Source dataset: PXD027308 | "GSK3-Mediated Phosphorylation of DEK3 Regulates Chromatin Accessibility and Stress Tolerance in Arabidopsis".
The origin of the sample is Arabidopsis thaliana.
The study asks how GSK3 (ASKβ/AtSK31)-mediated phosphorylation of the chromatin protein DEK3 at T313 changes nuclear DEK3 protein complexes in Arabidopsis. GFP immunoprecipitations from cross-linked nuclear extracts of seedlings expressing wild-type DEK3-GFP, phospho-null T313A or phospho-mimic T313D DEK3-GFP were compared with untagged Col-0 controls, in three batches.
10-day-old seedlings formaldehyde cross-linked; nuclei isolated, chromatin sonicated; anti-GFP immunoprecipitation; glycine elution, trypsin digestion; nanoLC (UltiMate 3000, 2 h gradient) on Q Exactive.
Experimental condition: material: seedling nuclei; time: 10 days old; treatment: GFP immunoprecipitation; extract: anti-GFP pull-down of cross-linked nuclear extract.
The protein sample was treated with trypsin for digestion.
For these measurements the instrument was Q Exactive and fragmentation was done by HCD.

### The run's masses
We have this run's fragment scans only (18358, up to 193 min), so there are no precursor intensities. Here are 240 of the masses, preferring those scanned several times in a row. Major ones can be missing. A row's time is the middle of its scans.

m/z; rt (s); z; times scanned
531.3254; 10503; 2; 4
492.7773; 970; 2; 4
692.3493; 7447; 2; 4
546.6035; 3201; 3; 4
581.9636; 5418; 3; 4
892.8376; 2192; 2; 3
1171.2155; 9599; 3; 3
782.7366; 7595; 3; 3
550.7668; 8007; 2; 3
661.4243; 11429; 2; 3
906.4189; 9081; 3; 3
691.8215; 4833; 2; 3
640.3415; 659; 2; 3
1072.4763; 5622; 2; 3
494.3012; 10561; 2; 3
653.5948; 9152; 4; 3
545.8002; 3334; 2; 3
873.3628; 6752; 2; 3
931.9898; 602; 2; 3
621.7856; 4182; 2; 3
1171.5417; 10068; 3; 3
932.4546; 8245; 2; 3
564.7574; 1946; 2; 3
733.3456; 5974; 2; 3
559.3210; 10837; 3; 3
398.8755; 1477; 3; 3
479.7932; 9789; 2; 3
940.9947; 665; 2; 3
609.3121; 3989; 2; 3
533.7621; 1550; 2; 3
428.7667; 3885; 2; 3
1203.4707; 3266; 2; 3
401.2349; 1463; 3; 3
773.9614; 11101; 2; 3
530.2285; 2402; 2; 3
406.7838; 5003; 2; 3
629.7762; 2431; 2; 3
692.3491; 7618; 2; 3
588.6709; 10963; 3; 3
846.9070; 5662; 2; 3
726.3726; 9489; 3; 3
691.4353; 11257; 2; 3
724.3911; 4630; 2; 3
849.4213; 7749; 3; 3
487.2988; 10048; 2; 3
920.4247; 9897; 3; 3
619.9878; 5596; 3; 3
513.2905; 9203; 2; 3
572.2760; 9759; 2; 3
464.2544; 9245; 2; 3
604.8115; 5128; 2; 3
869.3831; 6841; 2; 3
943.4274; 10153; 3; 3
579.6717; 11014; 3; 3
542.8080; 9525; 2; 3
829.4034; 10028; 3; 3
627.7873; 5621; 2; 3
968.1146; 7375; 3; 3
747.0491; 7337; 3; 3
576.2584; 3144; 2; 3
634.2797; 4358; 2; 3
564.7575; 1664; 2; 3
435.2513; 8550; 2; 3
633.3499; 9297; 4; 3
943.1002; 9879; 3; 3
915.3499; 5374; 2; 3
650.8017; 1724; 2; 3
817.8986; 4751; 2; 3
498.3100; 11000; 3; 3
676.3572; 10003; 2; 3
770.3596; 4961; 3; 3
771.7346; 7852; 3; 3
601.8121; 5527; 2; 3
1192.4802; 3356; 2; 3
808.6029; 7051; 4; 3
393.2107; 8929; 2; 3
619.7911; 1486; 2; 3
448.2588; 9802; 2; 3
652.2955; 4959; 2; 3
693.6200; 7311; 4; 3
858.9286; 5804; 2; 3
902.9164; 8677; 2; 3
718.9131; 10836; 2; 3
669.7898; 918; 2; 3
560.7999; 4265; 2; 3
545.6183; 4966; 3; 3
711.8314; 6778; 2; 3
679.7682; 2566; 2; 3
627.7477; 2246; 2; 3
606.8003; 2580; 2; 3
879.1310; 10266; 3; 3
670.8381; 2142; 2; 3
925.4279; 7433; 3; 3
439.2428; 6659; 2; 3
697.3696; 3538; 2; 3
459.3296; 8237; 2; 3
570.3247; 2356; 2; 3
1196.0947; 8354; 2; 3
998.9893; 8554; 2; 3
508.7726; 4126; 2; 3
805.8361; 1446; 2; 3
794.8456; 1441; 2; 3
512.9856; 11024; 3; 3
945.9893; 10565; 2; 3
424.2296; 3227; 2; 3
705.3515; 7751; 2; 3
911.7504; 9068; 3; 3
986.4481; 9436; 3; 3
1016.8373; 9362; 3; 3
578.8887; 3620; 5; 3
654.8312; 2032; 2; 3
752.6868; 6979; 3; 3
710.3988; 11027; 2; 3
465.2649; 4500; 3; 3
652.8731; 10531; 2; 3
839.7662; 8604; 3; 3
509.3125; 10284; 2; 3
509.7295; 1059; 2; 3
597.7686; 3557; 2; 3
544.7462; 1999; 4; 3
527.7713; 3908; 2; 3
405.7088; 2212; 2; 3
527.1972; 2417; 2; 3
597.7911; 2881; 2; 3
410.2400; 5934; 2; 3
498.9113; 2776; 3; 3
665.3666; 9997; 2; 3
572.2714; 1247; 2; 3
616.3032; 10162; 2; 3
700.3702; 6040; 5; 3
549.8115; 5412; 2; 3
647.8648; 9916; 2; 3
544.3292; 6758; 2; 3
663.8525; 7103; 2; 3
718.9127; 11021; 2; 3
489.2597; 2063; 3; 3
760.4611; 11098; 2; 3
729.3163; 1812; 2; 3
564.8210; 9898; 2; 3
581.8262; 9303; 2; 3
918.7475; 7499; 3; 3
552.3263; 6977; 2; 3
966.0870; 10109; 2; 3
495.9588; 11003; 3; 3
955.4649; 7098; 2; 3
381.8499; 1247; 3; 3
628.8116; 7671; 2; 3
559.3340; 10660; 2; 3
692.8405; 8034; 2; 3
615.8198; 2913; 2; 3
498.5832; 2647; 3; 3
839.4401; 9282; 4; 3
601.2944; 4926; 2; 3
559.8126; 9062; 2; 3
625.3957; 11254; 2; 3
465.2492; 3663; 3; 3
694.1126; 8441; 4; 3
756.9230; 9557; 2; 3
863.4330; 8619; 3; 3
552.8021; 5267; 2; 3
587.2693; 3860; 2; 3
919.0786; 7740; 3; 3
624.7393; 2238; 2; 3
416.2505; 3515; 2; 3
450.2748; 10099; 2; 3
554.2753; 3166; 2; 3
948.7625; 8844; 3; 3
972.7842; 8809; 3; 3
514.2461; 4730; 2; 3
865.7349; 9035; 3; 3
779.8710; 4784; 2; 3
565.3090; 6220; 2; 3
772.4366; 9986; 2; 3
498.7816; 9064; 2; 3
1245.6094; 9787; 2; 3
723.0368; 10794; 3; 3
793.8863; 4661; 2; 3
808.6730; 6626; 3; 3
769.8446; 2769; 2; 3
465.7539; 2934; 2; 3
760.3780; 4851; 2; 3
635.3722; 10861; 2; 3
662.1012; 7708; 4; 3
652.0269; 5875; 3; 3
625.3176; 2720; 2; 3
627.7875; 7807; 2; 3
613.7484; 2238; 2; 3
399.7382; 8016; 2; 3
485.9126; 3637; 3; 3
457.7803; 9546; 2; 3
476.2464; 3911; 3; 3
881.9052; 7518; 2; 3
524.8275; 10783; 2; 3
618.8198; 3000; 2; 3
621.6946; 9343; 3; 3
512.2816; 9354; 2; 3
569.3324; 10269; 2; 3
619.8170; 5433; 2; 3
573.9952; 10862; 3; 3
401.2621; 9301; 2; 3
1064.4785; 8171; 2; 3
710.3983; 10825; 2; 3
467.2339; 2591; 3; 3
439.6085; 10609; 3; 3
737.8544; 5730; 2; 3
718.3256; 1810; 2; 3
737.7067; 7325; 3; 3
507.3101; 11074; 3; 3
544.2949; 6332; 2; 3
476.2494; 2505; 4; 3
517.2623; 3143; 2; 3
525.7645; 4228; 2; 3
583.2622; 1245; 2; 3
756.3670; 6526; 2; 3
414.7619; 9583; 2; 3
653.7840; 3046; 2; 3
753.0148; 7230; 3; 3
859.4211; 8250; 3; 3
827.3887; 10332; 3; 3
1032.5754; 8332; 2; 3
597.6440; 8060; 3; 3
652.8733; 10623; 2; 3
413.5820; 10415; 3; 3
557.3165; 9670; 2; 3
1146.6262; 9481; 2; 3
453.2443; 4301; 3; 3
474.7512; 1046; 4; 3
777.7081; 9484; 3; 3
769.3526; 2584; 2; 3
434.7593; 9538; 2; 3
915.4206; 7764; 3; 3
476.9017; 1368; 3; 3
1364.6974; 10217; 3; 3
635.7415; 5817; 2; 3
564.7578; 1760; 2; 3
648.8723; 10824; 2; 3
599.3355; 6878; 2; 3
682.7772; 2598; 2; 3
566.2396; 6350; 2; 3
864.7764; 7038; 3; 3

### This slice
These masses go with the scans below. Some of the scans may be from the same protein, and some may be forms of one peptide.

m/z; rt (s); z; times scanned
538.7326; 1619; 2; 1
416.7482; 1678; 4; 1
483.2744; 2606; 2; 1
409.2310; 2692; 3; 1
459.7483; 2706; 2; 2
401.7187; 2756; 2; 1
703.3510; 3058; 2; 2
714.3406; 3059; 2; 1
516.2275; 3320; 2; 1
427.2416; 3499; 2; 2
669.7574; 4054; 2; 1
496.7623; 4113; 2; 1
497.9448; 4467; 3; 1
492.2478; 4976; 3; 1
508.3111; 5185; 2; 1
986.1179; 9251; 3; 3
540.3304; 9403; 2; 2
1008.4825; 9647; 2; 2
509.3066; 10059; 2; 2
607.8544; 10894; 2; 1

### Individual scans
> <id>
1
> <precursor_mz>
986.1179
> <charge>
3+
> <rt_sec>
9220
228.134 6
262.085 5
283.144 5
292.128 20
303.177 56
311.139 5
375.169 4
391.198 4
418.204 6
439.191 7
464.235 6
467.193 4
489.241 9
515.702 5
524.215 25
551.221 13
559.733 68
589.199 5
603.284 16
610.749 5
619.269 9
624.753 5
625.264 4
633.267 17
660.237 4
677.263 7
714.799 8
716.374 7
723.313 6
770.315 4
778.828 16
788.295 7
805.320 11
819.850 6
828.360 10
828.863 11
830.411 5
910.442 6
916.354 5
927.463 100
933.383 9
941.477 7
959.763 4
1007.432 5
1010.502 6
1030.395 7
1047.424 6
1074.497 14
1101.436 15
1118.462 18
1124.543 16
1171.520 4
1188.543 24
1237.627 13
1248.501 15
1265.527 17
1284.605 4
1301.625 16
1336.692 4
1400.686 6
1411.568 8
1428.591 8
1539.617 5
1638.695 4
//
Possible identities: none found

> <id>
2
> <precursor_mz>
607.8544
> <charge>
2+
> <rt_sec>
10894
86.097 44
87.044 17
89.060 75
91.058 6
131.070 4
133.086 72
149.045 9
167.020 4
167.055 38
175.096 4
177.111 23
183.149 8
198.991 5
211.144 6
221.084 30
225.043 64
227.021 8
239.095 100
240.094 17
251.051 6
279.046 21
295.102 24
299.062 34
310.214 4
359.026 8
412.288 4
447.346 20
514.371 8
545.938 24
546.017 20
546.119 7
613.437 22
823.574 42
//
Possible identities:
1. EC[+45.9877]LPLVLIIR	90%
Protein: Small ribosomal subunit protein eS4x (RPS4D, Q8VYK6) (or a close relative)
Fragment ions:
514.371: y4
613.437: y5
823.574: y7
412.288: y7^2
279.046: b2
251.051: a2
86.097: imm(L/I)

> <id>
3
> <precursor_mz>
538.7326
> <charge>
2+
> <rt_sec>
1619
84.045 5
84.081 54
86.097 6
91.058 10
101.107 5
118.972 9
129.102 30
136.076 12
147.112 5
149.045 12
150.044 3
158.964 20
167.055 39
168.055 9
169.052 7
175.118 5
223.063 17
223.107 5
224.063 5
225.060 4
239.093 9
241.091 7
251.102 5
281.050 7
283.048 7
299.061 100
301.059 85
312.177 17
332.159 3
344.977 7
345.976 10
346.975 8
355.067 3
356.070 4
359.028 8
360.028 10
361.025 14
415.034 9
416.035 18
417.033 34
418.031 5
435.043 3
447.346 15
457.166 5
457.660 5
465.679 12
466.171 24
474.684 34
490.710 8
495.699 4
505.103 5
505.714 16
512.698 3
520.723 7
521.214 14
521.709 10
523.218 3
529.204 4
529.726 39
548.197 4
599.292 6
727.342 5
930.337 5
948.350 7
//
Possible identities: unknown

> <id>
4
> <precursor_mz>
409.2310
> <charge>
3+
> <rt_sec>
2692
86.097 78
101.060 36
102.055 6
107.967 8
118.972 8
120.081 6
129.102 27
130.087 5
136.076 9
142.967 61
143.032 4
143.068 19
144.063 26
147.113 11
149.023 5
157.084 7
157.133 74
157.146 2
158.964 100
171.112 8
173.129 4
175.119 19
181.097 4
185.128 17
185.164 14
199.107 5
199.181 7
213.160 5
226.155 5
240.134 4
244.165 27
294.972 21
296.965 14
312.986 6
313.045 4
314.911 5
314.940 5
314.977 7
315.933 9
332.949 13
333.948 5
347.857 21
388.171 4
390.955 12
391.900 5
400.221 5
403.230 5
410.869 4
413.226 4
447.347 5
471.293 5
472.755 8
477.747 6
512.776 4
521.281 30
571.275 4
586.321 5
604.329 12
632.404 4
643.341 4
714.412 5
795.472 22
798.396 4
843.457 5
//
Possible identities:
1. ALPTEKDVQPK	99%
Protein: Large ribosomal subunit protein eL20y (RPL18AB, P51418)
Fragment ions:
147.113: y1
244.165: y2
471.293: y4
586.321: y5
714.412: y6
843.457: y7
472.755: y8^2
521.281: y9^2
347.857: y9^3
185.128: b2
129.102: y1-H2O
130.087: y1-NH3
226.155: y2-H2O
413.226: y7-H2O^2
157.133: a2
403.230: precursor-H2O^3
571.275: int PTEKD
86.097: imm(L/I)
102.055: imm(E)

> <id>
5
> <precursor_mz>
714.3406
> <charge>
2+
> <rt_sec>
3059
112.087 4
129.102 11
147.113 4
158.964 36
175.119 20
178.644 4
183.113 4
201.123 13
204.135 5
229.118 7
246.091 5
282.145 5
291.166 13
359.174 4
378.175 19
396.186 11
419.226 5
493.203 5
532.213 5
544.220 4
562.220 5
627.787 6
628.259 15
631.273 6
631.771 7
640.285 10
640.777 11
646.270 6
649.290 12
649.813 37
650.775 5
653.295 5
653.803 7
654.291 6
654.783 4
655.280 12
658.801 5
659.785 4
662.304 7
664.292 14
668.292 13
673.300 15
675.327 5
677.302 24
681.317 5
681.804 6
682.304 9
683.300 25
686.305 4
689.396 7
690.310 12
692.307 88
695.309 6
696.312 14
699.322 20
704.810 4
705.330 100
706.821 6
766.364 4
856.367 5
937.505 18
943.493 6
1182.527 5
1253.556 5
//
Possible identities: not identified

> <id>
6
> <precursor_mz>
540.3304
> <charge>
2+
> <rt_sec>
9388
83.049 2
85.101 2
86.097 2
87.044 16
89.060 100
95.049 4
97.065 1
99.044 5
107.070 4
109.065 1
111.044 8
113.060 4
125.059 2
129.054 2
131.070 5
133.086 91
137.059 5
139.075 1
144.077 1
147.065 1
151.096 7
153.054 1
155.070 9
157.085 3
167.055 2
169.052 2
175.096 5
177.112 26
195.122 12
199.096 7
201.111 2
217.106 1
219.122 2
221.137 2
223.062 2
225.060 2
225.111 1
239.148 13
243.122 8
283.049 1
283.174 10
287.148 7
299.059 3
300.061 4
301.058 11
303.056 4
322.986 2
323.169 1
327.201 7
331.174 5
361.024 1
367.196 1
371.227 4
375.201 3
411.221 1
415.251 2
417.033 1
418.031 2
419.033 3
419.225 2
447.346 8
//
Possible identities: unassigned

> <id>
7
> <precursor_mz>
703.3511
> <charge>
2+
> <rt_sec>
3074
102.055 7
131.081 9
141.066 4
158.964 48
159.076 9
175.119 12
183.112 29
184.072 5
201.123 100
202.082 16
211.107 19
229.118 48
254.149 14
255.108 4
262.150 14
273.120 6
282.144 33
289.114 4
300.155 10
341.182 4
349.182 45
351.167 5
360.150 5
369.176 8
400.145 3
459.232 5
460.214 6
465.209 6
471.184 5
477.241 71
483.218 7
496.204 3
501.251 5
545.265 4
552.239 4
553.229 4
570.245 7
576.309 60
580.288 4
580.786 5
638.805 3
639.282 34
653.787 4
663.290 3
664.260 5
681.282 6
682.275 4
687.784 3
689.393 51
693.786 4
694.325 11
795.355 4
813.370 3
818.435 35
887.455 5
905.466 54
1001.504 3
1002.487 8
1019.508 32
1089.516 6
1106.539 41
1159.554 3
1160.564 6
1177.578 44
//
Possible identities:
1. EVASNSELVQSSR	99%
Fragment ions:
175.119: y1
262.150: y2
349.182: y3
477.241: y4
576.309: y5
689.393: y6
818.435: y7
905.466: y8
1019.508: y9
1106.539: y10
1177.578: y11
229.118: b2
300.155: b3
459.232: y4-H2O
460.214: y4-NH3
887.455: y8-H2O
1001.504: y9-H2O
1002.487: y9-NH3
501.251: y9-H2O^2
1089.516: y10-NH3
545.265: y10-NH3^2
580.288: y11-H2O^2
211.107: b2-H2O
282.144: b3-H2O
369.176: b4-H2O
483.218: b5-H2O
102.055: a1
201.123: a2
131.081: int AS-CO
141.066: int AS-H2O
159.076: int AS
184.072: int SN-H2O
202.082: int SN
255.108: int ASN-H2O
273.120: int ASN
289.114: int SNS
360.150: int ASNS

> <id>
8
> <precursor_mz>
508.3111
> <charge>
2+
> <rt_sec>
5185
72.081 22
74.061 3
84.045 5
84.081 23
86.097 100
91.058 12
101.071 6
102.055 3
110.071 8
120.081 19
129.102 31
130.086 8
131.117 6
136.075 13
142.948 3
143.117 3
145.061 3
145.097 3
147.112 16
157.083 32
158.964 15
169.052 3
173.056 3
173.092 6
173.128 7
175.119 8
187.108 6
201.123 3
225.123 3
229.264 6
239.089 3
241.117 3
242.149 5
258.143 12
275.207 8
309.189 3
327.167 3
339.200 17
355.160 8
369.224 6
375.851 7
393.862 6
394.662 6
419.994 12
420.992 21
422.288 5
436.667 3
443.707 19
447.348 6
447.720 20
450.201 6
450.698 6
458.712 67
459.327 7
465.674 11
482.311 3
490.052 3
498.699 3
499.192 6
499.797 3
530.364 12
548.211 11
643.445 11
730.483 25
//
Possible identities:
1. TSPSLAIAKK	99%
Protein: DRP4C (AXX17_At1g53530, A0A178WFW4)
Fragment ions:
147.112: y1
275.207: y2
459.327: y4
530.364: y5
643.445: y6
730.483: y7
129.102: y1-H2O
130.086: y1-NH3
355.160: b4-H2O
74.061: a1
258.143: a3
499.797: precursor-NH3^2
84.081: imm(K-NH3)
86.097: imm(L/I)

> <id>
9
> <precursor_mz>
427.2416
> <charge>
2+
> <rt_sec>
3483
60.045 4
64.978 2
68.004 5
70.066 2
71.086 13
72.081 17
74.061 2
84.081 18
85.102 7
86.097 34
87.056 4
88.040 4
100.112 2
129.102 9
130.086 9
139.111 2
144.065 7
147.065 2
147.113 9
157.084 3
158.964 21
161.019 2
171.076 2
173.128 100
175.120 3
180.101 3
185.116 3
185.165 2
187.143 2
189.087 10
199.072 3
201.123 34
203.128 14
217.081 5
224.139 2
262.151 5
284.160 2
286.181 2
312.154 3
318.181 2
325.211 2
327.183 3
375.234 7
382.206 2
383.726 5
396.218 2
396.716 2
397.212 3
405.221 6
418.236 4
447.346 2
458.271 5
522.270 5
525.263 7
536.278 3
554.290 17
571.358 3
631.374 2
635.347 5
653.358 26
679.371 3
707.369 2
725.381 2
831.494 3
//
Possible identities: not identified

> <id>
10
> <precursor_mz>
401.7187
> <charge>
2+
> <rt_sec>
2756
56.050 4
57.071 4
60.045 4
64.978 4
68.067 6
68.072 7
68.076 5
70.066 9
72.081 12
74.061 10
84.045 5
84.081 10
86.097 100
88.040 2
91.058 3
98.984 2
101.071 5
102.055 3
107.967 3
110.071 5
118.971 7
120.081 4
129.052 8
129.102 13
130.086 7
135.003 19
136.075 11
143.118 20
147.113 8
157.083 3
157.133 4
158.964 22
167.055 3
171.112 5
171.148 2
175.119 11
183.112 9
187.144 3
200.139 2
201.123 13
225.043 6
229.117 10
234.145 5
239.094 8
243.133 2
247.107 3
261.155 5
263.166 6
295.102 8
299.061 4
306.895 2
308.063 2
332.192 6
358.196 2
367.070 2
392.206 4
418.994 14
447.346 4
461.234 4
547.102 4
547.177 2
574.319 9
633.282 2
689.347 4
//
Possible identities:
1. LDLEANK	99%
Protein: Small ribosomal subunit protein eS4x (RPS4D, Q8VYK6)
Fragment ions:
147.113: y1
261.155: y2
332.192: y3
461.234: y4
574.319: y5
689.347: y6
229.117: b2
129.102: y1-H2O
130.086: y1-NH3
201.123: a2
84.045: imm(E-H2O)
84.081: imm(K-NH3)
86.097: imm(L/I)
88.040: imm(D)
102.055: imm(E)

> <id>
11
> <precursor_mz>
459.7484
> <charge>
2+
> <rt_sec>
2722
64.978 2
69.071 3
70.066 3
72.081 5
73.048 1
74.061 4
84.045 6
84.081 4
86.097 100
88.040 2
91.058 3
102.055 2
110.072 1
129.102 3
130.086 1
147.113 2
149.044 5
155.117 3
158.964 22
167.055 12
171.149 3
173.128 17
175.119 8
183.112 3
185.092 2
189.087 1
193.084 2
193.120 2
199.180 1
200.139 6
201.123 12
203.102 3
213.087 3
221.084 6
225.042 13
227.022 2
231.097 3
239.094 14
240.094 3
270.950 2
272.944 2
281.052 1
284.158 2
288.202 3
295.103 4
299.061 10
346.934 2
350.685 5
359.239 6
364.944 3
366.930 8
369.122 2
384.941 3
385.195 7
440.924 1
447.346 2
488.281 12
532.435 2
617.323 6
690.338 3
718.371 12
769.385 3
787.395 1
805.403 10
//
Possible identities:
1. ISTEEAIR	99%
Fragment ions:
175.119: y1
288.202: y2
359.239: y3
488.281: y4
617.323: y5
718.371: y6
805.403: y7
201.123: b2
350.685: y6-H2O^2
787.395: y7-H2O
183.112: b2-H2O
284.158: b3-H2O
173.128: a2
189.087: int ST
203.102: int TE-CO
213.087: int TE-H2O
231.097: int TE
74.061: imm(T)
84.045: imm(E-H2O)
86.097: imm(L/I)
102.055: imm(E)

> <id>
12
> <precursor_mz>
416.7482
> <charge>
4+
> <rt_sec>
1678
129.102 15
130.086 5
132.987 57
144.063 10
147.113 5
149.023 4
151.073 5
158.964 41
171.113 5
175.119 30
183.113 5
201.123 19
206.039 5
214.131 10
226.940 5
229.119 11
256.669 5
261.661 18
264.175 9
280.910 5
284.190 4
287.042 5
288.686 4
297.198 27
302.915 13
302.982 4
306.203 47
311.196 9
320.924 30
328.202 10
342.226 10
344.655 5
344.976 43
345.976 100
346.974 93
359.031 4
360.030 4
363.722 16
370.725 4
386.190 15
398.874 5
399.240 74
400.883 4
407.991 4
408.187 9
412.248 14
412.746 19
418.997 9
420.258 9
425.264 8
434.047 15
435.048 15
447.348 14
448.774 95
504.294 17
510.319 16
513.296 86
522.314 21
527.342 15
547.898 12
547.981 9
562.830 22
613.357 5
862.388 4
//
Possible identities:
1. GRKPTVEVAAQPVRR	99%
Protein: Putative DNA-binding protein At1g48610 (At1g48610, Q94AD1)
Fragment ions:
175.119: y1
527.342: y4
264.175: y4^2
328.202: y5^2
363.722: y6^2
399.240: y7^2
448.774: y8^2
513.296: y9^2
562.830: y10^2
613.357: y11^2
214.131: b2
342.226: b3
510.319: y4-NH3
504.294: y9-H2O^2
522.314: b5-H2O
261.661: b5-H2O^2
311.196: b6-H2O^2
412.248: precursor-H2O^4

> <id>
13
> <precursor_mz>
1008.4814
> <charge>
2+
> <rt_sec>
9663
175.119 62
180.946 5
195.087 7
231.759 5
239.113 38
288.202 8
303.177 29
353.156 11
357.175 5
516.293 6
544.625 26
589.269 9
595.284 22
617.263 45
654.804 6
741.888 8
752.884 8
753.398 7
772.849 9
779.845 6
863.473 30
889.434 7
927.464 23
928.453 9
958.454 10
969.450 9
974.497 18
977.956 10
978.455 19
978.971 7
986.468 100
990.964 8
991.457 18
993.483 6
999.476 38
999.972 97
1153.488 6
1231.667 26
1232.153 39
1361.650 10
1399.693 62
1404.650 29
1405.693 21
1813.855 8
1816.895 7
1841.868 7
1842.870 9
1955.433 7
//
Possible identities:
1. THNLEPYFESFINNLR, carrying a sodium ion in place of a proton (+21.982 Da) at an undetermined site	40%
Fragment ions:
175.119: y1
288.202: y2
516.293: y4
863.473: y7
1399.693: y11
889.434: y14^2
239.113: b2
353.156: b3
617.263: b5
1153.488: b9
974.497: y8-H2O
589.269: a5
999.476: precursor-H2O^2
999.972: precursor-NH3^2

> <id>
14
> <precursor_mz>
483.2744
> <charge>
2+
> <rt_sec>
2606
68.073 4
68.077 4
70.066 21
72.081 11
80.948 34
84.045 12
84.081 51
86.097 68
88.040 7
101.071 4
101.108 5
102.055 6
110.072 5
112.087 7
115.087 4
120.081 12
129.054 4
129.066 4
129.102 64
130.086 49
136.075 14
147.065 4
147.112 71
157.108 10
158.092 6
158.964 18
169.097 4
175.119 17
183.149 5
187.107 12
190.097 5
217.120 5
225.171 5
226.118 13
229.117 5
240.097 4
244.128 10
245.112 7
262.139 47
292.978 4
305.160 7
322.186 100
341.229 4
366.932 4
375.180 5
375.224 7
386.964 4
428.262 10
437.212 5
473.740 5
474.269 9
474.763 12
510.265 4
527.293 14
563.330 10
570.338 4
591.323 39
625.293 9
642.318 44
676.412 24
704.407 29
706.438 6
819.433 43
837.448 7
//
Possible identities:
1. RLSFSLDK	95%
Protein: hypothetical protein (AT9943_LOCUS22128, A0A7G2FJ28)
Fragment ions:
147.112: y1
262.139: y2
375.224: y3
591.323: b5
704.407: b6
819.433: b7
129.102: y1-H2O
130.086: y1-NH3
244.128: y2-H2O
245.112: y2-NH3
563.330: a5
676.412: a6
474.269: precursor-H2O^2
474.763: precursor-NH3^2
84.081: imm(K-NH3)
86.097: imm(L/I)
88.040: imm(D)
101.108: imm(K)
112.087: imm(R-NH3)
120.081: imm(F)

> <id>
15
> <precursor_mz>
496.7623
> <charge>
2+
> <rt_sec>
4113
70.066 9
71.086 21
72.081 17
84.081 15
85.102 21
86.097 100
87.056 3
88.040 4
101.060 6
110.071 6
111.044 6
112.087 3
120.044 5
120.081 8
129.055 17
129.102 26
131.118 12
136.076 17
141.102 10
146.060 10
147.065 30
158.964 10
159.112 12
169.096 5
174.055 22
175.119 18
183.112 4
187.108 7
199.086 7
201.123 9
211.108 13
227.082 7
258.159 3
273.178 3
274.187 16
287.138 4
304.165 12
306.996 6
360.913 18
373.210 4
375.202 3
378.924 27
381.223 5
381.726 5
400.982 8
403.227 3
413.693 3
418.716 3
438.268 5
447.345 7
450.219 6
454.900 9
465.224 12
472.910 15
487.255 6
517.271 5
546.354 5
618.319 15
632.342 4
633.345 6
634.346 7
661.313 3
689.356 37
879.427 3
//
Possible identities:
1. LW(kyn)ATNEVR	90%
Protein: Large ribosomal subunit protein eL20y (RPL18AB, P51418)
Fragment ions:
175.119: y1
274.187: y2
403.227: y3
517.271: y4
618.319: y5
689.356: y6
879.427: y7
304.165: b2
375.202: b3
72.081: imm(V)
86.097: imm(L/I)
87.056: imm(N)
112.087: imm(R-NH3)

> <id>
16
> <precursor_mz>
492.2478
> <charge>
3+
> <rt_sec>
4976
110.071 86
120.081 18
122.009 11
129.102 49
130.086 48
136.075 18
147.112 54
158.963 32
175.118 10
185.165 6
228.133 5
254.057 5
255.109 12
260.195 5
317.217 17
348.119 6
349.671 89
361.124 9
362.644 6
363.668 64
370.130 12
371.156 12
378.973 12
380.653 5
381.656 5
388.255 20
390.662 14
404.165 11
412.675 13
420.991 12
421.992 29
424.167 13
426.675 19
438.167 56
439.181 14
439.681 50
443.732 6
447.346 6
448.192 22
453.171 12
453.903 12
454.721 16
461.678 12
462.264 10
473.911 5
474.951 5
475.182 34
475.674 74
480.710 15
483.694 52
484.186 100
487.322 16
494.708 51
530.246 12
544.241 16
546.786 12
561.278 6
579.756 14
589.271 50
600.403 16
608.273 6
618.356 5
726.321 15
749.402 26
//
Possible identities:
1. DRPYGHC[+45.9877]LVAGLK	90%
Protein: Large ribosomal subunit protein eL27x (RPL27C, P51419)
Fragment ions:
147.112: y1
260.195: y2
317.217: y3
388.255: y4
487.322: y5
600.403: y6
749.402: y7
443.732: y8^2
453.903: y12^3
589.271: b5
726.321: b6
363.668: b6^2
438.167: b7^2
494.708: b8^2
544.241: b9^2
579.756: b10^2
608.273: b11^2
129.102: y1-H2O
130.086: y1-NH3
255.109: b2-NH3
561.278: a5
228.133: int VAG
110.071: imm(H)
136.075: imm(Y)

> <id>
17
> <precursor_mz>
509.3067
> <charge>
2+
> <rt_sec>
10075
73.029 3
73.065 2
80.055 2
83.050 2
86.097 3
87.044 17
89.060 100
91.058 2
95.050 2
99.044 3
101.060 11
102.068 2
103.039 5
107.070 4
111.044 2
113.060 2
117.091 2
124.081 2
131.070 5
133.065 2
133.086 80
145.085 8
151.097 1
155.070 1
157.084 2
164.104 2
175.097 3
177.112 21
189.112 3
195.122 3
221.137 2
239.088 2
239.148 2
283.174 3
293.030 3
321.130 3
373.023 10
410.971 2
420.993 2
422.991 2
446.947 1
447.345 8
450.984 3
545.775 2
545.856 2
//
Possible identities: not identified

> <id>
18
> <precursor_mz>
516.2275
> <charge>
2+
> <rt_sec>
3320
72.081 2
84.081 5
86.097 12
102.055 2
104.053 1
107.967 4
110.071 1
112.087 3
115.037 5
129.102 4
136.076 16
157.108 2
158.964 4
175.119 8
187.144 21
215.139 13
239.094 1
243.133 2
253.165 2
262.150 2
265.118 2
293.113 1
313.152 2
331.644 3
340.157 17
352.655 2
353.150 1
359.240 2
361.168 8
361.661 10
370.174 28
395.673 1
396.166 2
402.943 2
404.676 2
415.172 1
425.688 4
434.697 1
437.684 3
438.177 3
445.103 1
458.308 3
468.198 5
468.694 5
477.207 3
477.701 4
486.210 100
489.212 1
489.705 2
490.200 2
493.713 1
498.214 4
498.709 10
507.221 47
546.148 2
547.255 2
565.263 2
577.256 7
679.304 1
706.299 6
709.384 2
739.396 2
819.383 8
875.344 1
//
Possible identities:
1. YENEVALR with a calcium ion in place of two protons (+37.947 Da); the site is not settled	90%
Fragment ions:
175.119: y1
359.240: y3
458.308: y4
313.152: y5^2
370.174: y6^2
434.697: y7^2
293.113: b2
157.108: y1-H2O
361.168: y6-H2O^2
361.661: y6-NH3^2
425.688: y7-H2O^2
265.118: a2
507.221: precursor-H2O^2
72.081: imm(V)
86.097: imm(L/I)
102.055: imm(E)
112.087: imm(R-NH3)
136.076: imm(Y)

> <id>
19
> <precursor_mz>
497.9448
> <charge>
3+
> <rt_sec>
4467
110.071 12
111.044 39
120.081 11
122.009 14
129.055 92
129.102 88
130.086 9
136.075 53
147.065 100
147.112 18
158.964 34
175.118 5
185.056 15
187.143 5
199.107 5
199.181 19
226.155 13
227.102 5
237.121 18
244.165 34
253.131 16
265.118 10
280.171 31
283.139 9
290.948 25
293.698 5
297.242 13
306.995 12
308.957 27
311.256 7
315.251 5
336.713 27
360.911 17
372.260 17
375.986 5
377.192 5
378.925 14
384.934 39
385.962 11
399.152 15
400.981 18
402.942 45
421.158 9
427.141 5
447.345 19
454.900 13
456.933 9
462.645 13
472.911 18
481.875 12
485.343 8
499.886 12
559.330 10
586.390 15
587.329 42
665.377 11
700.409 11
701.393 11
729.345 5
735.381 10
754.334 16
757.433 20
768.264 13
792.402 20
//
Possible identities:
1. YGRPLLGC[+45.9877]TIKPK	90%
Protein: Ribulose bisphosphate carboxylase large chain (rbcL, O03042)
Fragment ions:
147.112: y1
244.165: y2
372.260: y3
485.343: y4
586.390: y5
293.698: y5^2
735.381: y6
792.402: y7
377.192: b3
587.329: b5
700.409: b6
757.433: b7
129.102: y1-H2O
130.086: y1-NH3
226.155: y2-H2O
559.330: a5
421.158: int LGC[+45.9877]T
136.075: imm(Y)

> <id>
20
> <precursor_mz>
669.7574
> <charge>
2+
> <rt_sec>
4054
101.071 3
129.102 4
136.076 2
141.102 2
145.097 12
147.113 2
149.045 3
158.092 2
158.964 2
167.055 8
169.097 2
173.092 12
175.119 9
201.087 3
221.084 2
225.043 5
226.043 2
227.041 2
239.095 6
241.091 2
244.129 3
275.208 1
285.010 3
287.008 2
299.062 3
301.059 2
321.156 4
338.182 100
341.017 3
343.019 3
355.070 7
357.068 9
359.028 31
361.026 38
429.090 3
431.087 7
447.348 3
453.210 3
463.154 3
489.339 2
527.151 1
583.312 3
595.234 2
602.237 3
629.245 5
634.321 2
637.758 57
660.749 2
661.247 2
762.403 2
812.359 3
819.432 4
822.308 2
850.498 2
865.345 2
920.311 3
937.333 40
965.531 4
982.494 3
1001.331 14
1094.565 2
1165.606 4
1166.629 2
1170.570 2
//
Possible identities: unknown

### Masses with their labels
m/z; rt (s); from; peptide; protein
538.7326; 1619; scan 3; not assigned; -
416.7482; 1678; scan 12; GRKPTVEVAAQPVRR; At1g48610
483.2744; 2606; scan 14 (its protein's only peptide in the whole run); RLSFSLDK; hypothetical protein (A0A7G2FJ28) (rests on one peptide)
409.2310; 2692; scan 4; ALPTEKDVQPK; RPL18AB
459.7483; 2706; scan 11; ISTEEAIR; -
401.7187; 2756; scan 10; LDLEANK; RPS4D
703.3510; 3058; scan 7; EVASNSELVQSSR; -
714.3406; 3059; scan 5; not assigned; -
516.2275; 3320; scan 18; YENEVALR, carrying a calcium ion in place of two protons (+37.947 Da) at an undetermined site; -
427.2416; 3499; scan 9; not assigned; -
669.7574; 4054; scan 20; not assigned; -
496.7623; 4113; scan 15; LW(kyn)ATNEVR; RPL18AB
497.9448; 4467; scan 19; YGRPLLGC[+45.9877]TIKPK; rbcL
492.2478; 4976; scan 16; DRPYGHC[+45.9877]LVAGLK; RPL27C
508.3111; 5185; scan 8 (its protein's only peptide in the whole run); TSPSLAIAKK; DRP4C (A0A178WFW4) (rests on one peptide)
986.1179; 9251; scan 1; not assigned; -
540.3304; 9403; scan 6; not assigned; -
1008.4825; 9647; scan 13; THNLEPYFESFINNLR plus a sodium ion in place of a proton (+21.982 Da), site not determined (only a guess); -
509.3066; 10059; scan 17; not assigned; -
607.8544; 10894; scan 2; EC[+45.9877]LPLVLIIR; RPS4D (or a close relative)

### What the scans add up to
- Scans 2 and 10: 2 peptides of Small ribosomal subunit protein eS4x (RPS4D, Q8VYK6). These scans cover residues 40-49 and 162-168 of its 262 residues. 1 of the peptides could also come from a close relative.
- Scans 4 and 15: 2 peptides of Large ribosomal subunit protein eL20y (RPL18AB, P51418). These scans cover residues 15-25 and 31-38 of its 178 residues.